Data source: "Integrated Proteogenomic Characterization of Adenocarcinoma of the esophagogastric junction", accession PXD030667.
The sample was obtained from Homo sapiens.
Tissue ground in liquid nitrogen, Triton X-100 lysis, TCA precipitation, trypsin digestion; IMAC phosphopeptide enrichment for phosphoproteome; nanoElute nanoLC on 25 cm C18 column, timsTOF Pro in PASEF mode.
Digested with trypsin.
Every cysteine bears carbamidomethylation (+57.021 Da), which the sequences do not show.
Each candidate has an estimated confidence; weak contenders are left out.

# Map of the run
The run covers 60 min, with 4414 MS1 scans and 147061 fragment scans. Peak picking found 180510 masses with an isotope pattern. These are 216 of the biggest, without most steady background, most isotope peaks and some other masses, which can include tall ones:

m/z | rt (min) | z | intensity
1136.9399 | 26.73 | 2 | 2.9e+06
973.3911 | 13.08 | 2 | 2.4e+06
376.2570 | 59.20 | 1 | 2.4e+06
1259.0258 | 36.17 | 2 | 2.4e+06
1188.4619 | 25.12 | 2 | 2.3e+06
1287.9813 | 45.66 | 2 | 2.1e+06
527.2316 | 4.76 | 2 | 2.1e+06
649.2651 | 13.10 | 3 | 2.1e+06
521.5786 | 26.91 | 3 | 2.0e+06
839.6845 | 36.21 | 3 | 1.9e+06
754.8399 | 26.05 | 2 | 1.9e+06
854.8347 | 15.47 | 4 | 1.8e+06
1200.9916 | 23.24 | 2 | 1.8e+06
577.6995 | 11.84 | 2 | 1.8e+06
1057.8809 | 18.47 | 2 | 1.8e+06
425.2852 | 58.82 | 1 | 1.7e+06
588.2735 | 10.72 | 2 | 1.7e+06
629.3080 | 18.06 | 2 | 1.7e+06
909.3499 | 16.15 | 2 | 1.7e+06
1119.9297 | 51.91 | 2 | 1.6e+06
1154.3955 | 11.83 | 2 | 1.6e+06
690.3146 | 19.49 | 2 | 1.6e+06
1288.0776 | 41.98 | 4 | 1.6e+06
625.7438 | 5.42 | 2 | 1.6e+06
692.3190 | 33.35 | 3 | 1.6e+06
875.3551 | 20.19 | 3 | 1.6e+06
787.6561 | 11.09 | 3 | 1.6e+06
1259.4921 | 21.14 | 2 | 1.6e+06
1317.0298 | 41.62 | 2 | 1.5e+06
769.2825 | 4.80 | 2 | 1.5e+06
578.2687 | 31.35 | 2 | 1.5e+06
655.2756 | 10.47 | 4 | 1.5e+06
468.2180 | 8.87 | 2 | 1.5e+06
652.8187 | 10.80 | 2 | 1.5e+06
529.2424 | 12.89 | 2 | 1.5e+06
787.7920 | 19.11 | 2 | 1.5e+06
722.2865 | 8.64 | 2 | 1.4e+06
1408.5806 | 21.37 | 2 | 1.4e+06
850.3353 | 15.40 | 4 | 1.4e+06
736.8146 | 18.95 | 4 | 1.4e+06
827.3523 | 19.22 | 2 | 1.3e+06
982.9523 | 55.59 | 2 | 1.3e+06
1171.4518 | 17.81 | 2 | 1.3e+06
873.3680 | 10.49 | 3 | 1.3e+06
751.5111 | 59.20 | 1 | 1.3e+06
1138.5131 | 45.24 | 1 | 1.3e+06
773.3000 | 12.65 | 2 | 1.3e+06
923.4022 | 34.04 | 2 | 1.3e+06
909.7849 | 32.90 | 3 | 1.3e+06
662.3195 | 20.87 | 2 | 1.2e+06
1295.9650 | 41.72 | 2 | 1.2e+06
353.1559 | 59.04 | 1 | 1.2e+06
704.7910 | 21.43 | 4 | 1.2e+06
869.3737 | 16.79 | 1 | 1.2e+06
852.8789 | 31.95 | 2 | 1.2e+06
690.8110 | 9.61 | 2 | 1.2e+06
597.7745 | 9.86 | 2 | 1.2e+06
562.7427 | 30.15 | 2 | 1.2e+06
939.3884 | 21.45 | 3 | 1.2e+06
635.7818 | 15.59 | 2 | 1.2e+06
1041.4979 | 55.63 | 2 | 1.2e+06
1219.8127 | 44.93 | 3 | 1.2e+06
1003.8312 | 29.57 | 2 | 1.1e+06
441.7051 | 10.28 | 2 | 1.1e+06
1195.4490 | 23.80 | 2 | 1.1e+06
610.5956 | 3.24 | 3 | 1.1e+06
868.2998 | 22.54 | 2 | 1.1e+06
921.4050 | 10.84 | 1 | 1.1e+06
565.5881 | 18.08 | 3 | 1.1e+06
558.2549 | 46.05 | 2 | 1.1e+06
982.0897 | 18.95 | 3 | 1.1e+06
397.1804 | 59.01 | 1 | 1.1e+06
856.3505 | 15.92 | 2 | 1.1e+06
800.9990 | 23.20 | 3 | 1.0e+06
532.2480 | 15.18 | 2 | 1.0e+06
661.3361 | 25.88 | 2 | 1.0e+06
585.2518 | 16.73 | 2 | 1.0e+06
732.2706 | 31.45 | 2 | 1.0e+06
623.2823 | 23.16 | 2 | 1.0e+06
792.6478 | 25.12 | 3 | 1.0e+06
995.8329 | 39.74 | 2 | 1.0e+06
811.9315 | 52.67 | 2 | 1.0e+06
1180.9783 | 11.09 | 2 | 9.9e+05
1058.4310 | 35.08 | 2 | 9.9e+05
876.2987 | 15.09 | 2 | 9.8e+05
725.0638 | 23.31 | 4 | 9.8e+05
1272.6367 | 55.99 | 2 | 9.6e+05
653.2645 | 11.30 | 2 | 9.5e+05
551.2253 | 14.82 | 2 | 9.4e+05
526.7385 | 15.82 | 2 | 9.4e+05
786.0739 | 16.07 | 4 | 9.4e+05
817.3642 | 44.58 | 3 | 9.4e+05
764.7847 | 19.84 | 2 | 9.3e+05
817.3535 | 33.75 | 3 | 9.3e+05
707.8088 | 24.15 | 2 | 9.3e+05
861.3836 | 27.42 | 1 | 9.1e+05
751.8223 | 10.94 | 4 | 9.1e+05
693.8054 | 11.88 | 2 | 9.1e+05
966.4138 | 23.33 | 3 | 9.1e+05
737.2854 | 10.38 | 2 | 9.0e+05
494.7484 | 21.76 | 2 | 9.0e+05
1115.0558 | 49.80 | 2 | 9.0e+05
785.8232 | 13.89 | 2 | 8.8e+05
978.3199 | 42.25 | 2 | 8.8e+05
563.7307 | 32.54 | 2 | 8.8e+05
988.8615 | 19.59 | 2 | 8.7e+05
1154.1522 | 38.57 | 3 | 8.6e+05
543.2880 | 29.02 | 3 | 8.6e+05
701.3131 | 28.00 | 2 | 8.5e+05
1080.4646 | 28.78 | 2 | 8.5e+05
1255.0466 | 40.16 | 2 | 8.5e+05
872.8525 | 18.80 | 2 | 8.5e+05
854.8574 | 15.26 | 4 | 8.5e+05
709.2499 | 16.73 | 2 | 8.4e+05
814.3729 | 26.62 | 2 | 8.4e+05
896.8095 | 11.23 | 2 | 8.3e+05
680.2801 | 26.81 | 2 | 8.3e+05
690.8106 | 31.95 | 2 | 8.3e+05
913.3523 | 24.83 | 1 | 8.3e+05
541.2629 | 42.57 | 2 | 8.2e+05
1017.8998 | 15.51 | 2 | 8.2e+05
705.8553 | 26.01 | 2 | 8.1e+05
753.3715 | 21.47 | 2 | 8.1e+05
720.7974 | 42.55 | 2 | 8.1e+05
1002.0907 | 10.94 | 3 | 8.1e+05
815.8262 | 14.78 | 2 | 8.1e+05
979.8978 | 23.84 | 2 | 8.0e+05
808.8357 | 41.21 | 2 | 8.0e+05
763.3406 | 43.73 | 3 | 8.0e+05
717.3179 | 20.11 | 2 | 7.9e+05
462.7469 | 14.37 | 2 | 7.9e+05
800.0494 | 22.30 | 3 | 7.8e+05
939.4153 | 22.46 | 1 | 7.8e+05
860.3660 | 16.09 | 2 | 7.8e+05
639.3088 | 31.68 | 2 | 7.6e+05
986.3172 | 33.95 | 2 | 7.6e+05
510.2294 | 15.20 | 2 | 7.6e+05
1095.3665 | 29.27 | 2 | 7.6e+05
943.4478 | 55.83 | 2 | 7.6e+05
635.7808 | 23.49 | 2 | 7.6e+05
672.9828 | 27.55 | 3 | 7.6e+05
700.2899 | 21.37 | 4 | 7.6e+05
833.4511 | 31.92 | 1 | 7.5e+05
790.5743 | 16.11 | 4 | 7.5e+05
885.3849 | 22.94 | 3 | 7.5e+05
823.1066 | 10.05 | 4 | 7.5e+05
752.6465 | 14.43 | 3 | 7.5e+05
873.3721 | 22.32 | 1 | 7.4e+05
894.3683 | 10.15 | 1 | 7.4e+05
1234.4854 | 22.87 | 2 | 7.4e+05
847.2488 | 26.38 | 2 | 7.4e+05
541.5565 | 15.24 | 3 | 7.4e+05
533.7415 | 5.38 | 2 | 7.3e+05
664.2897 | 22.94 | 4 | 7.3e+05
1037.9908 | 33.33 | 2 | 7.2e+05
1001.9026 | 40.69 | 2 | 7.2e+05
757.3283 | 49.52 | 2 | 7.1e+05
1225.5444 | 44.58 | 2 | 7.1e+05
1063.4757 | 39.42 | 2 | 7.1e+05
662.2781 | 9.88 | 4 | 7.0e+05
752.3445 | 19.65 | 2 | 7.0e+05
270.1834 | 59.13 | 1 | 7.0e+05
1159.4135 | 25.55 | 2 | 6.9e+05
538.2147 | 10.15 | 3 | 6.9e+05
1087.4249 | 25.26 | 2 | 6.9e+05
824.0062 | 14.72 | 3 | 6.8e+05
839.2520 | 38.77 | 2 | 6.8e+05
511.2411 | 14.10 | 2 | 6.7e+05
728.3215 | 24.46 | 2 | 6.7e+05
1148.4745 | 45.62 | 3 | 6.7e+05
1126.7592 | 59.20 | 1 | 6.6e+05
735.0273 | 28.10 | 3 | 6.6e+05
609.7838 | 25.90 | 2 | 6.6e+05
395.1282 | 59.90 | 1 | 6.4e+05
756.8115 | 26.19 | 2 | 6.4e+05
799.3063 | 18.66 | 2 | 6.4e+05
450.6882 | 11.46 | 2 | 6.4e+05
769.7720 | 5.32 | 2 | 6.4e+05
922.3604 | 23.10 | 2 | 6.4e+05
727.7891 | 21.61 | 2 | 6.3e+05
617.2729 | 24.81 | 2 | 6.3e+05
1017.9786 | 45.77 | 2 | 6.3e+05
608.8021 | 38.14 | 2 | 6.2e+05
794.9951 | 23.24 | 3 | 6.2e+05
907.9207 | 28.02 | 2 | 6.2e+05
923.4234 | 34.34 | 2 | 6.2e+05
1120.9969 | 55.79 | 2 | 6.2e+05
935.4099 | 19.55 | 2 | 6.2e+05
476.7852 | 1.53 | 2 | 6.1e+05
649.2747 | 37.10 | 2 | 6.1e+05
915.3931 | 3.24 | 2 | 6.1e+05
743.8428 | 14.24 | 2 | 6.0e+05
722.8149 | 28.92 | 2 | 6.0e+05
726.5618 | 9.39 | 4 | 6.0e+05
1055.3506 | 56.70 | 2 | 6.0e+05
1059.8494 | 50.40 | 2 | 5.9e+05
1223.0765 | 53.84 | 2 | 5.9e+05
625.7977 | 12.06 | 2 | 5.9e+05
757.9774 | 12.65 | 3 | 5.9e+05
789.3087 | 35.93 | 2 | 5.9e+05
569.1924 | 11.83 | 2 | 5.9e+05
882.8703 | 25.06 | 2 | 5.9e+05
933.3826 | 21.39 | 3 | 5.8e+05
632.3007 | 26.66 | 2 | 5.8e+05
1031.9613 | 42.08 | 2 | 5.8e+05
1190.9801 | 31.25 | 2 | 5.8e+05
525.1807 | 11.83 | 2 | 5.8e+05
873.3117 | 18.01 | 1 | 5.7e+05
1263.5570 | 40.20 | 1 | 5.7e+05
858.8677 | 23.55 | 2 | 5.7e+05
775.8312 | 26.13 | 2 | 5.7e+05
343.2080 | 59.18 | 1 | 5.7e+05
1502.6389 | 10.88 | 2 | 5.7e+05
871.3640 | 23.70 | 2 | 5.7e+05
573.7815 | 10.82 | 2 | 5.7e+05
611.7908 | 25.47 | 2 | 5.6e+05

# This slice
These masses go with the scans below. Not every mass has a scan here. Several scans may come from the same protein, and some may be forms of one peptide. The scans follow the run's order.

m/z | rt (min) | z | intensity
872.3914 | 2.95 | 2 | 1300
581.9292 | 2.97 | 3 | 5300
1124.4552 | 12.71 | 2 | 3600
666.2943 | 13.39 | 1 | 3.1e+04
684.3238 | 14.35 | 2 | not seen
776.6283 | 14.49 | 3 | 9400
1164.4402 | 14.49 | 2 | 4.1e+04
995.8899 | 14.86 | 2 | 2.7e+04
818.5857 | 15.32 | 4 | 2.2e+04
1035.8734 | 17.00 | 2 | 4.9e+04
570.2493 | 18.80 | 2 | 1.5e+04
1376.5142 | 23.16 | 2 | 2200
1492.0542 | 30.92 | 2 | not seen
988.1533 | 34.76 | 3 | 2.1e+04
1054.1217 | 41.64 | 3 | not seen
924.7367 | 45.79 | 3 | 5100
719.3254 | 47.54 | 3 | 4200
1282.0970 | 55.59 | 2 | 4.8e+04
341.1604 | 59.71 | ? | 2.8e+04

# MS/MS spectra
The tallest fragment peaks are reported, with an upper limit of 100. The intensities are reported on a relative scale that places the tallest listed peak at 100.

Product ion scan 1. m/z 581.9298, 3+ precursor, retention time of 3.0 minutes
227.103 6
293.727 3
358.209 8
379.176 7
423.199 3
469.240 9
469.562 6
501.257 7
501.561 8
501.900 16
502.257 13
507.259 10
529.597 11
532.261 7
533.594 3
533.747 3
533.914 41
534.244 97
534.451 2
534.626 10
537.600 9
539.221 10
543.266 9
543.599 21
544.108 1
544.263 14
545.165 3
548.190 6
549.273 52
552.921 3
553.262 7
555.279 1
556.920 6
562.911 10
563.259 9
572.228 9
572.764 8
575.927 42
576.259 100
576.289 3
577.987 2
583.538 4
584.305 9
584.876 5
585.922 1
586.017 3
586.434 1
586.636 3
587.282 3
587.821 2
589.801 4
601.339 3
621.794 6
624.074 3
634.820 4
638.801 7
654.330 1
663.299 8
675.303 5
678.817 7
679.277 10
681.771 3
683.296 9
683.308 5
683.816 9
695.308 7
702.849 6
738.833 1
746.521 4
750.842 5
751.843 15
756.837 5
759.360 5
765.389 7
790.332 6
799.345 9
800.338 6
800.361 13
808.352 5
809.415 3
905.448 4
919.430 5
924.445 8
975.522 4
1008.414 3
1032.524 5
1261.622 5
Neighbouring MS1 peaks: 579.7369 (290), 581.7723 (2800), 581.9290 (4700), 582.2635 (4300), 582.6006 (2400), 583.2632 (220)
Ion assignments: y3 358.21, y5 584.31, y12++ 683.31, y13++ 751.84, y13+++ 501.56, y14++ 800.36, y14+++ 533.91, b4 379.18, b15++ 799.35, y4-H2O 469.24, y13-H3PO4++ 702.85, b11-NH3++ 572.23, b15-H2O++ 790.33, parent-H3PO4+++ 549.27, parent-H2O+++ 575.93, parent-NH3+++ 576.26
Candidate: GSPHSEGGKRS(+79.97)PEPNK - favoured, 70%; alternatively GSPHS(+79.97)EGGKRSPEPNK - outside chance, 20%
Too few site-determining ions to place the modification firmly.

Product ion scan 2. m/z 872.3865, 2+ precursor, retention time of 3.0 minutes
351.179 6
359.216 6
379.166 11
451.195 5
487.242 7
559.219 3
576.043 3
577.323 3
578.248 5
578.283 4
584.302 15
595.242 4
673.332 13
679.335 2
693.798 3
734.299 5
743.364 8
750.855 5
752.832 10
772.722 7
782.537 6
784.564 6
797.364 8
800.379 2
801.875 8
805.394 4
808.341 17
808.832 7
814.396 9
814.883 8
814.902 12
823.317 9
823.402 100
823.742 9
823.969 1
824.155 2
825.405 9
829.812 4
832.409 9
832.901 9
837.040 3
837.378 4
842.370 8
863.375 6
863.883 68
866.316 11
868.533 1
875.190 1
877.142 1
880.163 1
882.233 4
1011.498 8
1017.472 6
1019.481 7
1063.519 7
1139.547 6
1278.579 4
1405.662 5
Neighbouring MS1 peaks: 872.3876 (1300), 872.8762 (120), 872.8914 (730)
Ion assignments: y4 487.24, y5 584.30, y11 1278.58, y14++ 800.38, b4 379.17, b6 595.24, b9 837.38, b13++ 693.80, y8-H2O 1017.47, parent-H3PO4++ 823.40, parent-H2O++ 863.38, parent-NH3++ 863.88
Candidate: GSPHSEGGKRS(+79.97)PEPNK - secure, 99%

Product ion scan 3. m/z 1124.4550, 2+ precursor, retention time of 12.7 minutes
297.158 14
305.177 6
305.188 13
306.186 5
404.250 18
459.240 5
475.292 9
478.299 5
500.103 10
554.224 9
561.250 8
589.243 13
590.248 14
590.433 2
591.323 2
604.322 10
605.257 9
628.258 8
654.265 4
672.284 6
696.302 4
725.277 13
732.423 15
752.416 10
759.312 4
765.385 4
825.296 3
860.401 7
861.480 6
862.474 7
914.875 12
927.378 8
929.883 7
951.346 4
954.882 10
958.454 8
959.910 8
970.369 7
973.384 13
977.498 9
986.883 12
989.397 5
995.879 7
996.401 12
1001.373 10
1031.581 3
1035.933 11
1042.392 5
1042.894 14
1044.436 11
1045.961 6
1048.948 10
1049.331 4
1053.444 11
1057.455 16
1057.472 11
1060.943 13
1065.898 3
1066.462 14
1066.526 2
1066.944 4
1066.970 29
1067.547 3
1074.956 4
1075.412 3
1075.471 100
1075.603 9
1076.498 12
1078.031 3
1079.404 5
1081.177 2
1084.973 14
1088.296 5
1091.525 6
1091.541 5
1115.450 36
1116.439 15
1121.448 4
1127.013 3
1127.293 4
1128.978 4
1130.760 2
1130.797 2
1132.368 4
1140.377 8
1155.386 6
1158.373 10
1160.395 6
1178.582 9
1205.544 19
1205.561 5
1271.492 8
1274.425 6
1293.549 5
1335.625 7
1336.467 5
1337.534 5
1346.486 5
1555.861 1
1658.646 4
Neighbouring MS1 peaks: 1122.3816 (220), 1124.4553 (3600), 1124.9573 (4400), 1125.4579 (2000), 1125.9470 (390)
Ion assignments: y3 305.18, y4 404.25, y5 475.29, y6 604.32, y7 732.42, y8 861.48, y11 1205.56, y18++ 995.88, b5 589.24, b10 1158.37, y18-H2O++ 986.88, b6-H2O 672.28, b7-H3PO4 759.31, b10-H2O 1140.38, b19-H2O++ 1042.39, b19-NH3++ 1042.89, a5 561.25, parent-H3PO4++ 1075.47, parent-H2O++ 1115.45
Candidate: EKTDDTS(+79.97)GEDNDEKEAVASK - favoured, 65%; alternatively EKTDDT(+79.97)SGEDNDEKEAVASK - outside chance, 30%
Too few site-determining ions to place the modification firmly.

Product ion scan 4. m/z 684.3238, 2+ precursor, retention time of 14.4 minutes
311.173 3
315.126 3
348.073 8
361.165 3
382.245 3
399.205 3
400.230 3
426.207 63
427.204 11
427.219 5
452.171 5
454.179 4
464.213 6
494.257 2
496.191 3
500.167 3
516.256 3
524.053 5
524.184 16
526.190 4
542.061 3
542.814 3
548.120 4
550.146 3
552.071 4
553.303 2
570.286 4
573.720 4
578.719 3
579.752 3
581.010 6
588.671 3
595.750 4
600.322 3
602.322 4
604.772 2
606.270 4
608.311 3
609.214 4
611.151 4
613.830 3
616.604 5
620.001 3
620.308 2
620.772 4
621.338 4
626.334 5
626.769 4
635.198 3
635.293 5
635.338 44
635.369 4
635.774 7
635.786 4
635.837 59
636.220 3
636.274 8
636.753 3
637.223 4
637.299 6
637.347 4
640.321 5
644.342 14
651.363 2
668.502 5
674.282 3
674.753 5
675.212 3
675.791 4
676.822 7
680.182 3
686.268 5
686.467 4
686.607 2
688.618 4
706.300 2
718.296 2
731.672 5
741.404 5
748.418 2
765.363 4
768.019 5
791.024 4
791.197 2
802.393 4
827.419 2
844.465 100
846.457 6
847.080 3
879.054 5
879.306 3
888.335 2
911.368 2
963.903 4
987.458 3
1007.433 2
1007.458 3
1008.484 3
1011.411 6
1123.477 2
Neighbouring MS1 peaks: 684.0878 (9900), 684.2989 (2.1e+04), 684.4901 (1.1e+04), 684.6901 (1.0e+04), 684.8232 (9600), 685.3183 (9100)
Ion assignments: none made
Candidate: unidentified

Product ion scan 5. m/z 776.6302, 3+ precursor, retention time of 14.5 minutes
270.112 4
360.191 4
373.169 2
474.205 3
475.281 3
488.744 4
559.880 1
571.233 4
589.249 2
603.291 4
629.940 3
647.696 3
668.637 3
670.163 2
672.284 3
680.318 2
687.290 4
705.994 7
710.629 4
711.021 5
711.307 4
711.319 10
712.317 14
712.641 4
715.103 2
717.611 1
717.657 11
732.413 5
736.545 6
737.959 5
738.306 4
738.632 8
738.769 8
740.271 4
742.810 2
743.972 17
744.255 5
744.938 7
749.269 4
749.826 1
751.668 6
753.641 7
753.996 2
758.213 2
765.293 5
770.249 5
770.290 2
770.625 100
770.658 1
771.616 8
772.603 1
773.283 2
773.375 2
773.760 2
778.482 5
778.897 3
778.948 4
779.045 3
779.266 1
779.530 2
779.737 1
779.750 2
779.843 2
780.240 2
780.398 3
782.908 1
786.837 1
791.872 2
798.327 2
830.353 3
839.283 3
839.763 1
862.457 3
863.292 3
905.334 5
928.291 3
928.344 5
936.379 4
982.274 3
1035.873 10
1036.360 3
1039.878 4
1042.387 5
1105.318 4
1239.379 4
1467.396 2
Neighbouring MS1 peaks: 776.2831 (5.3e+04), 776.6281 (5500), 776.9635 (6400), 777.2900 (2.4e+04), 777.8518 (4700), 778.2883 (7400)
Ion assignments: y5 475.28, y7 732.41, y9++ 488.74, y18++ 1035.87, b4 474.21, b5 589.25, b6 770.25, b12 1467.40, b5-H2O 571.23, b6-H3PO4 672.28, b7-H3PO4 839.28, b19-H3PO4++ 1042.39, parent-H3PO4+++ 743.97, parent-H2O+++ 770.63, internal-DEK 373.17
Candidate: EKTDDT(+79.97)S(+79.97)GEDNDEKEAVASK - favoured, 80%; alternatively EKT(+79.97)DDTS(+79.97)GEDNDEKEAVASK - outside chance, 20%
Too few site-determining ions to place the modification firmly.

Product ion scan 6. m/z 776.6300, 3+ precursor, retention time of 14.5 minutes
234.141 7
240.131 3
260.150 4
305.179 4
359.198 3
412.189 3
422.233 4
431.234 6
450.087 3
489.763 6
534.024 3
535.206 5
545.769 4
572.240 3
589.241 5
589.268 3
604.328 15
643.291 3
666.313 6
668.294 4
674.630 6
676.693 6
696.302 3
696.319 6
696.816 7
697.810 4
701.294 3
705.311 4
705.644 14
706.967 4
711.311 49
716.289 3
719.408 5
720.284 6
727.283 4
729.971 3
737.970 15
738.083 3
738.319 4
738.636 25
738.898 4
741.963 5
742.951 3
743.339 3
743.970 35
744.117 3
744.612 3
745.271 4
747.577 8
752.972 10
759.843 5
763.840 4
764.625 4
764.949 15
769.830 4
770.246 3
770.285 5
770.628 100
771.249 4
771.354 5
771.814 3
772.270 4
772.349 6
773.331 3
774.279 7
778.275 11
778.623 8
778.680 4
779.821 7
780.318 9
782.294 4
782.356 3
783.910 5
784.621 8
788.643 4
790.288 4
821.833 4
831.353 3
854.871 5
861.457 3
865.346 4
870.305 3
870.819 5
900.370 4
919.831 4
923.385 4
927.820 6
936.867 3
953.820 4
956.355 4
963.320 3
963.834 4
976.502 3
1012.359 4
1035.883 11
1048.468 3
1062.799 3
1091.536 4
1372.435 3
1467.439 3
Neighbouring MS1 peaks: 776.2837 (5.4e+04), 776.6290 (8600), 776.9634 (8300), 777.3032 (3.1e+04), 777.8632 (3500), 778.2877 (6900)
Ion assignments: y2 234.14, y3 305.18, y6 604.33, y8 861.46, y8++ 431.23, y9 976.50, y10++ 545.77, y13++ 696.32, y14++ 779.82, y15++ 870.31, y16++ 927.82, y18++ 1035.88, b3 359.20, b5 589.24, b6 770.25, b11++ 676.69, b12 1467.44, b17++ 1012.36, y8-H2O++ 422.23, b2-H2O 240.13, b16-H2O++ 953.82, parent-H3PO4+++ 743.97, parent-H2O+++ 770.63, y13++ isotope 696.82, y14++ isotope 780.32
Candidate: EKTDDT(+79.97)S(+79.97)GEDNDEKEAVASK - probable, 95%

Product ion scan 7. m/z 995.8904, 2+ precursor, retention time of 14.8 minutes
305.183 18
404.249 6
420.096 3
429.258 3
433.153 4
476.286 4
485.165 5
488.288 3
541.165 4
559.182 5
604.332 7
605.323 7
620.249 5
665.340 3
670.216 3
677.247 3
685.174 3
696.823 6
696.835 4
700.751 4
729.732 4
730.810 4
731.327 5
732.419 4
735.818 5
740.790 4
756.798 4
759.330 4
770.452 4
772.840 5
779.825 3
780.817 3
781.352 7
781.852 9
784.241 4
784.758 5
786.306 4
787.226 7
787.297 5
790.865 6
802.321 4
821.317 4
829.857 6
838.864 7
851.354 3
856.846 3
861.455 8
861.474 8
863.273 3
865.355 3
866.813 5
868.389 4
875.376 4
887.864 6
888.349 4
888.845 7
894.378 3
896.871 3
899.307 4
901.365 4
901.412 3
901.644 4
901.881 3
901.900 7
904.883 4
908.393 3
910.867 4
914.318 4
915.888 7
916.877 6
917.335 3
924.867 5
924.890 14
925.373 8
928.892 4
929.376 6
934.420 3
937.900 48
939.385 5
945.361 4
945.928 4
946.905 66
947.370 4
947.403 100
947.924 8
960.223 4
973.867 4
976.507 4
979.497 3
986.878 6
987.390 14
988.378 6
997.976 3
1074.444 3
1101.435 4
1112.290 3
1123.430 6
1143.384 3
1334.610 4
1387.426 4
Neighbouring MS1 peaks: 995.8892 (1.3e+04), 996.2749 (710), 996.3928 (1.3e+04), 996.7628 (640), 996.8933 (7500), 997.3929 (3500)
Compared with scan 6, this peptide measures about 337.10 Da lighter. Shared peaks include that scan's y3, y6, y8, y9 and y14++. Shifted by that mass: scan 6's b6 to 433.15 (b4 here).
Ion assignments: y3 305.18, y4 404.25, y6 604.33, y7 732.42, y8 861.47, y9 976.51, y12 1334.61, y14++ 779.83, y16++ 887.86, y17++ 945.36, b4 433.15, b12 1387.43, y15-H3PO4++ 781.35, y16-H3PO4++ 838.86, b10-H2O 1112.29, b17-NH3++ 914.32, parent-H3PO4++ 946.91, parent-H2O++ 986.88, parent-NH3++ 987.39, y15-H3PO4++ isotope 781.85, parent-H3PO4++ isotope 947.40
Candidate: TDDTS(+79.97)GEDNDEKEAVASK - probable, 90%; alternatively TDDT(+79.97)SGEDNDEKEAVASK - outside chance, 5%
Too few site-determining ions to place the modification firmly.

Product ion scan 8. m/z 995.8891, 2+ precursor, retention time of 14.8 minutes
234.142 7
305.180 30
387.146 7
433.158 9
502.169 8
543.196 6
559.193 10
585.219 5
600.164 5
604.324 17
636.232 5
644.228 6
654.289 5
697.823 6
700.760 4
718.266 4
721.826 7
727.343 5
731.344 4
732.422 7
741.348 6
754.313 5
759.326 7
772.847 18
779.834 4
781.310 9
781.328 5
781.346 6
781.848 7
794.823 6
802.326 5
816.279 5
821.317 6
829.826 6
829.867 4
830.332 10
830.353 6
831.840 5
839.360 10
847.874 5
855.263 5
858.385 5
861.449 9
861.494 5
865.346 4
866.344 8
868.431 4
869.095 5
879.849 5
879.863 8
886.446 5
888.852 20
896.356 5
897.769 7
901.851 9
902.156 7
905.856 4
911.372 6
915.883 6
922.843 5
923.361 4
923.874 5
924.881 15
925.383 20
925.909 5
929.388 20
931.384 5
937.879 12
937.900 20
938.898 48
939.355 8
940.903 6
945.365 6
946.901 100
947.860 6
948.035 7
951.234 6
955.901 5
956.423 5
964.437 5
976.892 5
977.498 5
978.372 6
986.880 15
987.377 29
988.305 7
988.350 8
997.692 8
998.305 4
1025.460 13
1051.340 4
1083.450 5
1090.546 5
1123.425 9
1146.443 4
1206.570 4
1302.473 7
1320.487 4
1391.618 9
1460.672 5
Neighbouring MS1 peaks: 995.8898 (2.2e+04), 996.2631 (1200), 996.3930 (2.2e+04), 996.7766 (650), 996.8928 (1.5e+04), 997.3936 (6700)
Same precursor as scan 7 and at about the same time. The peaks in common include scan 7's b4, y3, y6, y7 and y17++.
Ion assignments: y2 234.14, y3 305.18, y6 604.32, y7 732.42, y10 1090.55, y13 1391.62, y15++ 830.33, y17++ 945.37, b4 433.16, b5 600.16, b17++ 922.84, y14-H3PO4 1460.67, y15-H3PO4++ 781.35, b5-H3PO4 502.17, b6-H3PO4 559.19, b15-H3PO4++ 794.82, parent-H3PO4++ 946.90, parent-H2O++ 986.88, parent-NH3++ 987.38, y15-H3PO4++ isotope 781.85
Candidate: TDDTS(+79.97)GEDNDEKEAVASK - probable, 85%; alternatively T(+79.97)DDTSGEDNDEKEAVASK - outside chance, 10%
Too few site-determining ions to place the modification firmly.

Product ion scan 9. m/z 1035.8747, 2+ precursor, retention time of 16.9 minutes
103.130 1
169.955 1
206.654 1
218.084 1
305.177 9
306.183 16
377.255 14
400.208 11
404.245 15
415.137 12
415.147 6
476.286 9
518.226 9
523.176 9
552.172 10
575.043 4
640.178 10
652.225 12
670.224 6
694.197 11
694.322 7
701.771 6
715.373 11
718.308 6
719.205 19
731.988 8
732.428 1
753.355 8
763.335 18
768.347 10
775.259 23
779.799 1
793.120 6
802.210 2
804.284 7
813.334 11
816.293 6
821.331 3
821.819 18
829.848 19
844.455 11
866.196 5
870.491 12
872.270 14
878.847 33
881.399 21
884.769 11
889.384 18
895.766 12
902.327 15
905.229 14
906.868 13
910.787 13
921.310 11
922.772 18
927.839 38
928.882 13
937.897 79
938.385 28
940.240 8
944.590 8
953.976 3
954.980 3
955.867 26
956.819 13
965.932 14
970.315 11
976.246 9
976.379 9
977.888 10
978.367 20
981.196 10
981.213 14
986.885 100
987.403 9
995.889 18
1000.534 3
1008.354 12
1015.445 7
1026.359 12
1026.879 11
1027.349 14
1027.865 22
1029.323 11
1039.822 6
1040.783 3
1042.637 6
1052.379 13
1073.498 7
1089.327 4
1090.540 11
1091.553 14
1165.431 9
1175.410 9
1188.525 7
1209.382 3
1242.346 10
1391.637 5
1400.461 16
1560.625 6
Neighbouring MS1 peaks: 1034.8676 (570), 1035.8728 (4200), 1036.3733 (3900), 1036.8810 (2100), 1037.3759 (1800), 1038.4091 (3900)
Against scan 7, this peptide measures about 79.97 Da heavier. Recurring here: that scan's y3, y4 and y7. Moved by the same mass, divided by the ion's charge: that scan's y16++ to 927.84.
Ion assignments: y3 305.18, y4 404.25, y7 732.43, y10 1090.54, y13 1391.64, y16++ 927.84, b7 866.20, b8 981.21, y8-NH3 844.46, y10-NH3 1073.50, y11-NH3 1188.53, y15-H3PO4++ 821.33, y16-H3PO4++ 878.85, b4-H3PO4 415.15, b16-NH3++ 910.79, parent-H3PO4++ 986.89, parent-H2O++ 1026.88, parent-NH3++ 1027.35, y10 isotope 1091.55
Candidate: TDDT(+79.97)S(+79.97)GEDNDEKEAVASK - probable, 95%

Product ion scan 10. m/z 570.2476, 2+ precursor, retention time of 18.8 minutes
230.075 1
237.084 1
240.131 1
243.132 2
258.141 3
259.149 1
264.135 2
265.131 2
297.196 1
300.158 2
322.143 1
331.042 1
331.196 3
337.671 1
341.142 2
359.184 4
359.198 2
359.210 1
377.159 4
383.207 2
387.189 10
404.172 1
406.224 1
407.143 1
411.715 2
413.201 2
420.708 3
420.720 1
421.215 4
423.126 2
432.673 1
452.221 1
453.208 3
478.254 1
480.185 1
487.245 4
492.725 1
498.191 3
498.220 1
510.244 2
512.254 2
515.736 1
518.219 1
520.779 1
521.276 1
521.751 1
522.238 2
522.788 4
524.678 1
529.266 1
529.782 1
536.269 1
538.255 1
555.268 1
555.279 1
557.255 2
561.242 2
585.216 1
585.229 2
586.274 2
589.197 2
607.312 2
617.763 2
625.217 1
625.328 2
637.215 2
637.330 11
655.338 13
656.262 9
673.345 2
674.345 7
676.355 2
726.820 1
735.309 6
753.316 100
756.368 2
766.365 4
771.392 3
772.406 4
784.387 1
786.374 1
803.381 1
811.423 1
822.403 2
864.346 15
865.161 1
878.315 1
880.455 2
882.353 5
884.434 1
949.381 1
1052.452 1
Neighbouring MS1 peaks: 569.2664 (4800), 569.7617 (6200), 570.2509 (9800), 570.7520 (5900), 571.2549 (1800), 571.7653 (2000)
Ion assignments: y3 331.20, y4 498.19, y5 585.23, y6 656.26, y7 753.32, y7++ 377.16, y8 882.35, y9++ 498.22, y10 1052.45, b3 258.14, b4 387.19, b6 555.28, y4-H2O 480.19, y5-H3PO4 487.25, y7-H3PO4 655.34, y7-H2O 735.31, y8-H3PO4 784.39, y8-H2O 864.35, y8-H2O++ 432.67, y10-NH3++ 518.22, b3-H2O 240.13, parent-H2O++ 561.24, internal-LE 243.13, internal-PASS(+79.97) 423.13
Candidate: SGLEPASS(+79.97)PSK - probable, 95%

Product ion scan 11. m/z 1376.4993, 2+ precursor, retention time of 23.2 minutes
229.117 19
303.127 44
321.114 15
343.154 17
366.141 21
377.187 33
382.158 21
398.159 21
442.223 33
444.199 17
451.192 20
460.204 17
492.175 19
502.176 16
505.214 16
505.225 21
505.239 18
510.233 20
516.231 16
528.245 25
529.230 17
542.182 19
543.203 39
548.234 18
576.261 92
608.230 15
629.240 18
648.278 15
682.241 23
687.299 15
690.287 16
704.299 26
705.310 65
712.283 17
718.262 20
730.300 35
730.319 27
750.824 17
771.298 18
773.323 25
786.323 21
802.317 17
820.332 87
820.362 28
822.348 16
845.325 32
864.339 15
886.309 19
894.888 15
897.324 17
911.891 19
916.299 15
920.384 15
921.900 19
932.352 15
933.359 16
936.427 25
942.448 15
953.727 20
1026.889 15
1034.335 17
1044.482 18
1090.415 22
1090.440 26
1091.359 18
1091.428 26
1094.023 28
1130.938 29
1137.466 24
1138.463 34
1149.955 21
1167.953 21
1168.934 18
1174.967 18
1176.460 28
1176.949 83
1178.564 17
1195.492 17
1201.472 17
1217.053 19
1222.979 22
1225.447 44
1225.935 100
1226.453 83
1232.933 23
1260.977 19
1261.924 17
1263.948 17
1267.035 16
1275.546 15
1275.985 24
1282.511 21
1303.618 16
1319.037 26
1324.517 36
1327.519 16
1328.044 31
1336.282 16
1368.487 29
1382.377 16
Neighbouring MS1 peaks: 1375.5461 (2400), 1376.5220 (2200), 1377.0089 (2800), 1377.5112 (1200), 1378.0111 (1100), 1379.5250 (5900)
Ion assignments: y5 505.23, y6 576.26, y7 705.31, y8 820.33, y23++ 1225.45, y24++ 1260.98, b4 303.13, b6 528.25, b8 730.30, b9 845.33, b10 932.35, b12 1090.44, y7-H2O 687.30, y8-H2O 802.32, y23-H3PO4++ 1176.46, b6-H2O 510.23, b8-H2O 712.28, parent-H3PO4++ 1327.52, internal-PQDSD 543.20, b10 isotope 933.36
Candidate: SSGAPQDSDSSATCS(+79.97)ADEVDEAEGGDK - favoured, 70%; alternatively SSGAPQDSDSSAT(+79.97)CSADEVDEAEGGDK - outside chance, 15%
Too few site-determining ions to place the modification firmly.

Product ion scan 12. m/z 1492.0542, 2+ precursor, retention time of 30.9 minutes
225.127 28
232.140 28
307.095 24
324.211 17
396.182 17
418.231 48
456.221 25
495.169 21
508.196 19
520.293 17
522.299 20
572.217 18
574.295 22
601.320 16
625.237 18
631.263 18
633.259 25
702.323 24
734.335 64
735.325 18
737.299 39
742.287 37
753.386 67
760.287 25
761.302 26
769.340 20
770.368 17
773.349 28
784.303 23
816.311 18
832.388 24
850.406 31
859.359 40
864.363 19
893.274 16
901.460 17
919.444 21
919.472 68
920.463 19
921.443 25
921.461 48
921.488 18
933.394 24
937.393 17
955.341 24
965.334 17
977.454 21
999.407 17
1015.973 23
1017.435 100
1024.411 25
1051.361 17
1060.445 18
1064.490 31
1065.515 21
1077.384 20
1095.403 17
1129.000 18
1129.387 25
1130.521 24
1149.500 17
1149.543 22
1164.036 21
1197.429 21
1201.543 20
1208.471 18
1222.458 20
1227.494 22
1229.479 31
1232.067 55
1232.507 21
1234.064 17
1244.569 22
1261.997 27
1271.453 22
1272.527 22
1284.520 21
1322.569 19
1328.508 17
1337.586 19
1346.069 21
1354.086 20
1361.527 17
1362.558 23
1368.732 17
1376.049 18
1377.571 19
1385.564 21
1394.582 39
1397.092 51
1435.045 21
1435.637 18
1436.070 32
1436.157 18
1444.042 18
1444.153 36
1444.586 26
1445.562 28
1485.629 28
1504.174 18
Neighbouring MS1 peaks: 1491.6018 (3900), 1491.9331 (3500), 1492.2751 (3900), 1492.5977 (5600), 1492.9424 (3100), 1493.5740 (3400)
Ion assignments: y4 418.23, y7 753.39, y9 1017.44, y10 1130.52, b8 760.29, b9 859.36, b8-H2O 742.29
Candidate: GECSGPATVNNSS(+79.97)DTES(+79.97)IPS(+79.97)PHTEAAK - outside chance, 20%; alternatively GECSGPATVNNSSDT(+79.97)ES(+79.97)IPS(+79.97)PHTEAAK - outside chance, 10%; alternatively GECSGPATVNNS(+79.97)SDTES(+79.97)IPS(+79.97)PHTEAAK - outside chance, 10%; alternatively GECSGPATVNNSS(+79.97)DT(+79.97)ESIPS(+79.97)PHTEAAK - outside chance, 5%
Too few site-determining ions to place the modification firmly.

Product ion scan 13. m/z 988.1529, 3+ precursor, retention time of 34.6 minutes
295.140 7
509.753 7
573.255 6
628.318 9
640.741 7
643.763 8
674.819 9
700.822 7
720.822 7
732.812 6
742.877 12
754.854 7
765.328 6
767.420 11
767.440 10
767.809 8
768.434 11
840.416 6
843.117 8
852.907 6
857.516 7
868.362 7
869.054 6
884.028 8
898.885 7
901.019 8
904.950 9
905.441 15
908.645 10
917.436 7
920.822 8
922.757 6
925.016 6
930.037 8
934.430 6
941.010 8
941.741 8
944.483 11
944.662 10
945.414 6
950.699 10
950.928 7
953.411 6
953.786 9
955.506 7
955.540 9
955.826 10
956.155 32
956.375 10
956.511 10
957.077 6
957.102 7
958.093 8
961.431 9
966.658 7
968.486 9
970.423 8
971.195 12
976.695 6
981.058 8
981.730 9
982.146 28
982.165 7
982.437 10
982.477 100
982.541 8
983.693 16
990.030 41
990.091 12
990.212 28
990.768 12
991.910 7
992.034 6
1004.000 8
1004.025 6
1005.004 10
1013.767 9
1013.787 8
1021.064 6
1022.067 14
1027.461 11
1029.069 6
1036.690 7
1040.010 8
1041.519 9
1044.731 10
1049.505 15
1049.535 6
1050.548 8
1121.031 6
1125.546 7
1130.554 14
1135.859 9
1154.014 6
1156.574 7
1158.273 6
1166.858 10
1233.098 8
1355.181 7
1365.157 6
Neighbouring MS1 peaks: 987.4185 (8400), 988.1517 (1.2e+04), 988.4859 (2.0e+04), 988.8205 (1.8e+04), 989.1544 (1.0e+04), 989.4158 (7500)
Ion assignments: y7 767.42, y8 934.43, y10 1130.55, y13++ 742.88, y17++ 968.49, y18++ 1004.03, y22++ 1233.10, b9 1027.46, b15++ 852.91, b24++ 1365.16, b7-NH3 868.36, b19-H3PO4++ 1049.54, parent-H3PO4+++ 955.51, parent-H2O+++ 982.15, parent-NH3+++ 982.48
Candidate: QQQLEEEAAKPPEPEKPVS(+79.97)PPPIESK - probable, 85%

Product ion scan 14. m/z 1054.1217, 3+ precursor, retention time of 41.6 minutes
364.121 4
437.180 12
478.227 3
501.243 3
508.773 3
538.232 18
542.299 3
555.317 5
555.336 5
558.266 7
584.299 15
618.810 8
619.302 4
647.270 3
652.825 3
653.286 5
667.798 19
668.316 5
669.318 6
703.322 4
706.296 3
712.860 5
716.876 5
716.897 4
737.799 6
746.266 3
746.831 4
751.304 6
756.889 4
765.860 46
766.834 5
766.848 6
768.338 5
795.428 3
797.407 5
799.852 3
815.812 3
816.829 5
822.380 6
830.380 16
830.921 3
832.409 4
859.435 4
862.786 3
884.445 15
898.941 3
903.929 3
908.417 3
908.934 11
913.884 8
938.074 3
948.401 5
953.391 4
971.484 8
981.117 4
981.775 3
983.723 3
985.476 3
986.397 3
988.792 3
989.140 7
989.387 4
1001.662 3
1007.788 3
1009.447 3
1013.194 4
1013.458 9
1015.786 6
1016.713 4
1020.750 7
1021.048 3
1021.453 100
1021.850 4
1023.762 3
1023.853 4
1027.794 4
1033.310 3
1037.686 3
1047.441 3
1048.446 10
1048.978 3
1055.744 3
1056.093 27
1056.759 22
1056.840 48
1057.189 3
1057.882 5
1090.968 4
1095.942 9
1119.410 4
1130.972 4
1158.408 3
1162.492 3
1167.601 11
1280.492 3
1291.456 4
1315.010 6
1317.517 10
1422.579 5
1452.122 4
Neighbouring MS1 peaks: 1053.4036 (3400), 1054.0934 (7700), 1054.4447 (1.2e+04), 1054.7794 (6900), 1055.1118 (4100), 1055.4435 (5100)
Ion assignments: y7 797.41, y8 884.45, y9 971.48, y11 1167.60, y11++ 584.30, y12++ 667.80, y14++ 765.86, y15++ 830.38, y17++ 908.42, y26++ 1452.12, b5 558.27, b10 1119.41, b14++ 751.30, b15++ 815.81, b17++ 913.88, y12-H3PO4++ 618.81, y14-H3PO4++ 716.88, y16-H3PO4++ 830.92, y17-H3PO4++ 859.44, b15-H3PO4++ 766.83, b18-H3PO4++ 948.40, parent-H3PO4+++ 1021.45, parent-NH3+++ 1048.45
Candidate: SLGYHGSSYS(+79.97)PEGVEPVS(+79.97)PVSSPSLTHDK - outside chance, 30%; alternatively SLGYHGSS(+79.97)YSPEGVEPVS(+79.97)PVSSPSLTHDK - outside chance, 20%; alternatively SLGYHGS(+79.97)SYSPEGVEPVS(+79.97)PVSSPSLTHDK - outside chance, 20%; alternatively S(+79.97)LGYHGSSYSPEGVEPVS(+79.97)PVSSPSLTHDK - outside chance, 10%
Too few site-determining ions to place the modification firmly.

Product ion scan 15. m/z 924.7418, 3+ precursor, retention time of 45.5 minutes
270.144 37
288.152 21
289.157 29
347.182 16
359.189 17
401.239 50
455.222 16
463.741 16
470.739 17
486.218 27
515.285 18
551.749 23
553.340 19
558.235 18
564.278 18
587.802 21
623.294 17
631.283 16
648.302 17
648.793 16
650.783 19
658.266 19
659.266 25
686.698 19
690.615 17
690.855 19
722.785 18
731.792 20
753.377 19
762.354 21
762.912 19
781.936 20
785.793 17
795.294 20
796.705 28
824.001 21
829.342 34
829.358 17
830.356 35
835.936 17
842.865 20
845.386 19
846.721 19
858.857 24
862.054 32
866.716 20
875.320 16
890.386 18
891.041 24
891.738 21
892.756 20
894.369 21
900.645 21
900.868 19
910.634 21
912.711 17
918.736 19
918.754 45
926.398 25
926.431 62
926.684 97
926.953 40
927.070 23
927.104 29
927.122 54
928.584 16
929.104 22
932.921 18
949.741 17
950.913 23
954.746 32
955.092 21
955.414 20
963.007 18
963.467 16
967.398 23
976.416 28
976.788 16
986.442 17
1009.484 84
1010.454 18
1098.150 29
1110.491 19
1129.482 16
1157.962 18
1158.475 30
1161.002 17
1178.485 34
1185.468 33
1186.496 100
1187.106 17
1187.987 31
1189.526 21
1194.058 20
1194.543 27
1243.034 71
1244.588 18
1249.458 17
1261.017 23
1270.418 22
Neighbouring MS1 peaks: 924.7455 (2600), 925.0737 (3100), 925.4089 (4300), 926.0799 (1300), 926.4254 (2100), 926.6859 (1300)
Ion assignments: y9++ 486.22, y15++ 829.36, y21++ 1129.48, y23++ 1186.50, y24++ 1243.03, y25+++ 862.05, b3 288.15, b4 401.24, b6 515.29, y13-NH3++ 722.79, y24-H3PO4++ 1194.06, b3-H2O 270.14, b13-H2O 1194.54, parent-H2O+++ 918.74
Candidate: TSVLGGGEDGIEPVS(+79.97)PPEGMTEPGHSR - outside chance, 35%; alternatively TSVLGGGEDGIEPVSPPEGMT(+79.97)EPGHSR - outside chance, 15%
Too few site-determining ions to place the modification firmly.

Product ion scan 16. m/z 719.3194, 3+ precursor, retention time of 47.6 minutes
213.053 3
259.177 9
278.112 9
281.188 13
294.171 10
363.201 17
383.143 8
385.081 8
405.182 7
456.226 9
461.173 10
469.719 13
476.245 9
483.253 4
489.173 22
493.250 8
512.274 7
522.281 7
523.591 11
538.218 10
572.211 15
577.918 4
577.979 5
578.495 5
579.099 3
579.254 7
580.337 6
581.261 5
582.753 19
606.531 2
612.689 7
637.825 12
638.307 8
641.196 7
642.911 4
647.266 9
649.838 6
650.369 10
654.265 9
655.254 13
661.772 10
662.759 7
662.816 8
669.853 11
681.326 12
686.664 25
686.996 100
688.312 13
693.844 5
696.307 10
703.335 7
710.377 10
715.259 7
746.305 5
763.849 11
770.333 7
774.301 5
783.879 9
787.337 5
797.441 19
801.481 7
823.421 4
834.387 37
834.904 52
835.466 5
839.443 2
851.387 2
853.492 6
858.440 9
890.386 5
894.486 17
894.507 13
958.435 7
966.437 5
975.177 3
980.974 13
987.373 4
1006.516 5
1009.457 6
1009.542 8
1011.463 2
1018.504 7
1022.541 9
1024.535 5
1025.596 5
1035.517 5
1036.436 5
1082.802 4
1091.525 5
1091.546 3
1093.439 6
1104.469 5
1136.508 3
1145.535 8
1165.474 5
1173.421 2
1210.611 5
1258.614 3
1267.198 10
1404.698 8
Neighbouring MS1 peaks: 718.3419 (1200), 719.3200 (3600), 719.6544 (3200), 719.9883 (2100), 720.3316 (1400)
Ion assignments: y6 650.37, y7 797.44, y8 894.49, y10 1022.54, y12++ 637.83, y14++ 783.88, y15++ 834.39, b4 489.17, y13-NH3++ 693.84, b3-H3PO4 278.11, b5-H2O 572.21, b9-H3PO4 1036.44, b10-H3PO4 1093.44, b10-H2O 1173.42, b11-H3PO4++ 582.75, parent-H3PO4+++ 686.66
Candidate: (-17.03)-QS(+79.97)PLTYEDHGAPFAGHLPR - secure, 99%

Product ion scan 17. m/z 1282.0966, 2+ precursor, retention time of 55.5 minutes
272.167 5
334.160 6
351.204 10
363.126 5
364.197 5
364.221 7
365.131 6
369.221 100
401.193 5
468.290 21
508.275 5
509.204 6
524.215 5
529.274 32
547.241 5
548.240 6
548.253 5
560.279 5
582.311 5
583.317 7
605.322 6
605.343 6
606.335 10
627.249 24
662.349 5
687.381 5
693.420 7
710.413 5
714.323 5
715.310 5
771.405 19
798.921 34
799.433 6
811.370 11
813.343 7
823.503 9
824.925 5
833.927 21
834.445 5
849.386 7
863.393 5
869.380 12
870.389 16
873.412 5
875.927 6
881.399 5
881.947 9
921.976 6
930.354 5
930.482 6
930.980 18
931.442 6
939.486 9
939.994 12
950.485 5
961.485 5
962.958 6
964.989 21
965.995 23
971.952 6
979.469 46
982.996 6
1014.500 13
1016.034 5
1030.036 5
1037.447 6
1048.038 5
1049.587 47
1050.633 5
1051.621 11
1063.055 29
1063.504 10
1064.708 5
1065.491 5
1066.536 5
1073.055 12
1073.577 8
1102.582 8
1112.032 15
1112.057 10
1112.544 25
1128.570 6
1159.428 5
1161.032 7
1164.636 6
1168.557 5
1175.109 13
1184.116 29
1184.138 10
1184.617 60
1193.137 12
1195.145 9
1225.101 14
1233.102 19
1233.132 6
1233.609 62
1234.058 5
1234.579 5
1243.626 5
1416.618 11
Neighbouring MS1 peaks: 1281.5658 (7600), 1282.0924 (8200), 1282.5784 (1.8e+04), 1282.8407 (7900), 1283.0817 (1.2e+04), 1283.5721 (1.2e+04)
Ion assignments: y2 272.17, y3 369.22, y4 468.29, y6 710.41, y7 823.50, y9 1049.59, y10 1164.64, y14++ 798.92, y17++ 979.47, y20++ 1161.03, y15-H2O++ 873.41, y16-H3PO4++ 881.95, y17-H3PO4++ 930.48, y20-H3PO4++ 1112.06, b5-H3PO4 508.28, b6-H3PO4 605.32, b8-H3PO4 869.38, b10-H3PO4 1063.50, b13-H3PO4 1416.62, parent-H3PO4++ 1233.10, internal-PPHTD 548.24, internal-PELEL 582.31
Candidate: LEPVS(+79.97)PPS(+79.97)PPHTDPELELVPPR - secure, 98%

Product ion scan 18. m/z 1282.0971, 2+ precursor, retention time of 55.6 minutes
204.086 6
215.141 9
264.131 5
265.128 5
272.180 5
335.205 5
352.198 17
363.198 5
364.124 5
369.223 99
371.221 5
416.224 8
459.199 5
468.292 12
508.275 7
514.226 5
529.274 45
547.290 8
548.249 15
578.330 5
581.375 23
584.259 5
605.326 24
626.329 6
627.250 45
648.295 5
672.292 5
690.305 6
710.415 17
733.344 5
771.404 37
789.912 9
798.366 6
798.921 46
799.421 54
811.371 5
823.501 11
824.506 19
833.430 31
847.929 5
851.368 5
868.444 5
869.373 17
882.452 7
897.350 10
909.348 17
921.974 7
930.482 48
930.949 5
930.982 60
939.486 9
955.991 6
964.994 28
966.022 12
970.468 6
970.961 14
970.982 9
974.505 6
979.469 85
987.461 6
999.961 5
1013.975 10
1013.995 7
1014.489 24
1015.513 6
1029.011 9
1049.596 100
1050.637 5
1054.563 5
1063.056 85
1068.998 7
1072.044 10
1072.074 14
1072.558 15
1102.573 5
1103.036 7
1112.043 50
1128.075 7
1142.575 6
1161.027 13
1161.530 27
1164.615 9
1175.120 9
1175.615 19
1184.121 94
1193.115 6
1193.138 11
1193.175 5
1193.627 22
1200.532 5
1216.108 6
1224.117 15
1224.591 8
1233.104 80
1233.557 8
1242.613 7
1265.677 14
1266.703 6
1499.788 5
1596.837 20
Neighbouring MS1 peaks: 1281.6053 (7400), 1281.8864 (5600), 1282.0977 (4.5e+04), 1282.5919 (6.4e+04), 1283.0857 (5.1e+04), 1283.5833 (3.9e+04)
The same precursor as scan 17 and at about the same time. Shared peaks include that scan's y4, y6, y7, y9, y10, y14++, y17++ and y20++.
Ion assignments: y3 369.22, y4 468.29, y5 581.38, y6 710.42, y7 823.50, y9 1049.60, y10 1164.62, y11 1265.68, y13 1499.79, y14 1596.84, y14++ 798.92, y16++ 930.95, y17++ 979.47, y20++ 1161.03, y3-NH3 352.20, y14-H2O++ 789.91, y15-H3PO4++ 833.43, y17-H3PO4++ 930.48, y17-H2O++ 970.47, y17-NH3++ 970.96, y18-H3PO4++ 1014.00, y20-H3PO4++ 1112.04, b5-H3PO4 508.28, b6-H3PO4 605.33, b8-H3PO4 869.37, b11-H3PO4 1200.53, a2 215.14, parent-H3PO4++ 1233.10, internal-PVS(+79.97) 364.12, internal-PPHTD 548.25, y14++ isotope 799.42, y17-H3PO4++ isotope 930.98, y20++ isotope 1161.53
Candidate: LEPVS(+79.97)PPS(+79.97)PPHTDPELELVPPR - secure, 99%

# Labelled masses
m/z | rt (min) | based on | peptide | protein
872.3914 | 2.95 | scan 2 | GSPHSEGGKRS(+79.97)PEPNK | NCOR2
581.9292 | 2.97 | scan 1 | GSPHSEGGKRS(+79.97)PEPNK (site uncertain) | NCOR2
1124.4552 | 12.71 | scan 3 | EKTDDTS(+79.97)GEDNDEKEAVASK (site uncertain) | NCOR2
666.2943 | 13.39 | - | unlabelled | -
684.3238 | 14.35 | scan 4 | unlabelled | -
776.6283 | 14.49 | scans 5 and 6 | EKTDDT(+79.97)S(+79.97)GEDNDEKEAVASK | NCOR2
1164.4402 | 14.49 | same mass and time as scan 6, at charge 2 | EKTDDT(+79.97)S(+79.97)GEDNDEKEAVASK | NCOR2
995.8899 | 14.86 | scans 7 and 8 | TDDTS(+79.97)GEDNDEKEAVASK (site uncertain) | NCOR2
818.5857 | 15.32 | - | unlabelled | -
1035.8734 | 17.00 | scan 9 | TDDT(+79.97)S(+79.97)GEDNDEKEAVASK | NCOR2
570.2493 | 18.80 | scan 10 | SGLEPASS(+79.97)PSK | NCOR2
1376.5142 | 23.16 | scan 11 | SSGAPQDSDSSATCS(+79.97)ADEVDEAEGGDK (site uncertain) | NCOR2
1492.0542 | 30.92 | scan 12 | GECSGPATVNNSS(+79.97)DTES(+79.97)IPS(+79.97)PHTEAAK (only a guess) | NCOR2, if the peptide is right
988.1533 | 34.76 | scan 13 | QQQLEEEAAKPPEPEKPVS(+79.97)PPPIESK | NCOR2
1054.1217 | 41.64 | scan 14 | SLGYHGSSYS(+79.97)PEGVEPVS(+79.97)PVSSPSLTHDK (site uncertain) | NCOR2
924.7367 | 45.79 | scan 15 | TSVLGGGEDGIEPVS(+79.97)PPEGMTEPGHSR (only a guess) | NCOR2, if the peptide is right
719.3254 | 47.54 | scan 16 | (-17.03)-QS(+79.97)PLTYEDHGAPFAGHLPR | NCOR2
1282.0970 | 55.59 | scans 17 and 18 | LEPVS(+79.97)PPS(+79.97)PPHTDPELELVPPR | NCOR2
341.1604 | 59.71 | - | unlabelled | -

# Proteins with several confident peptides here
- Scans 1, 2, 3, 5, 6, 7, 8, 9, 10, 11, 13, 14, 16, 17 and 18: 9 peptides of Nuclear receptor corepressor 2 (NCOR2, Q9Y618). These scans cover residues 145-166, 197-222, 548-567, 908-934, 1538-1556, 1964-1974, 2037-2065 and 2193-2208 of its 2514 residues. Scans 12 and 15 may belong here too.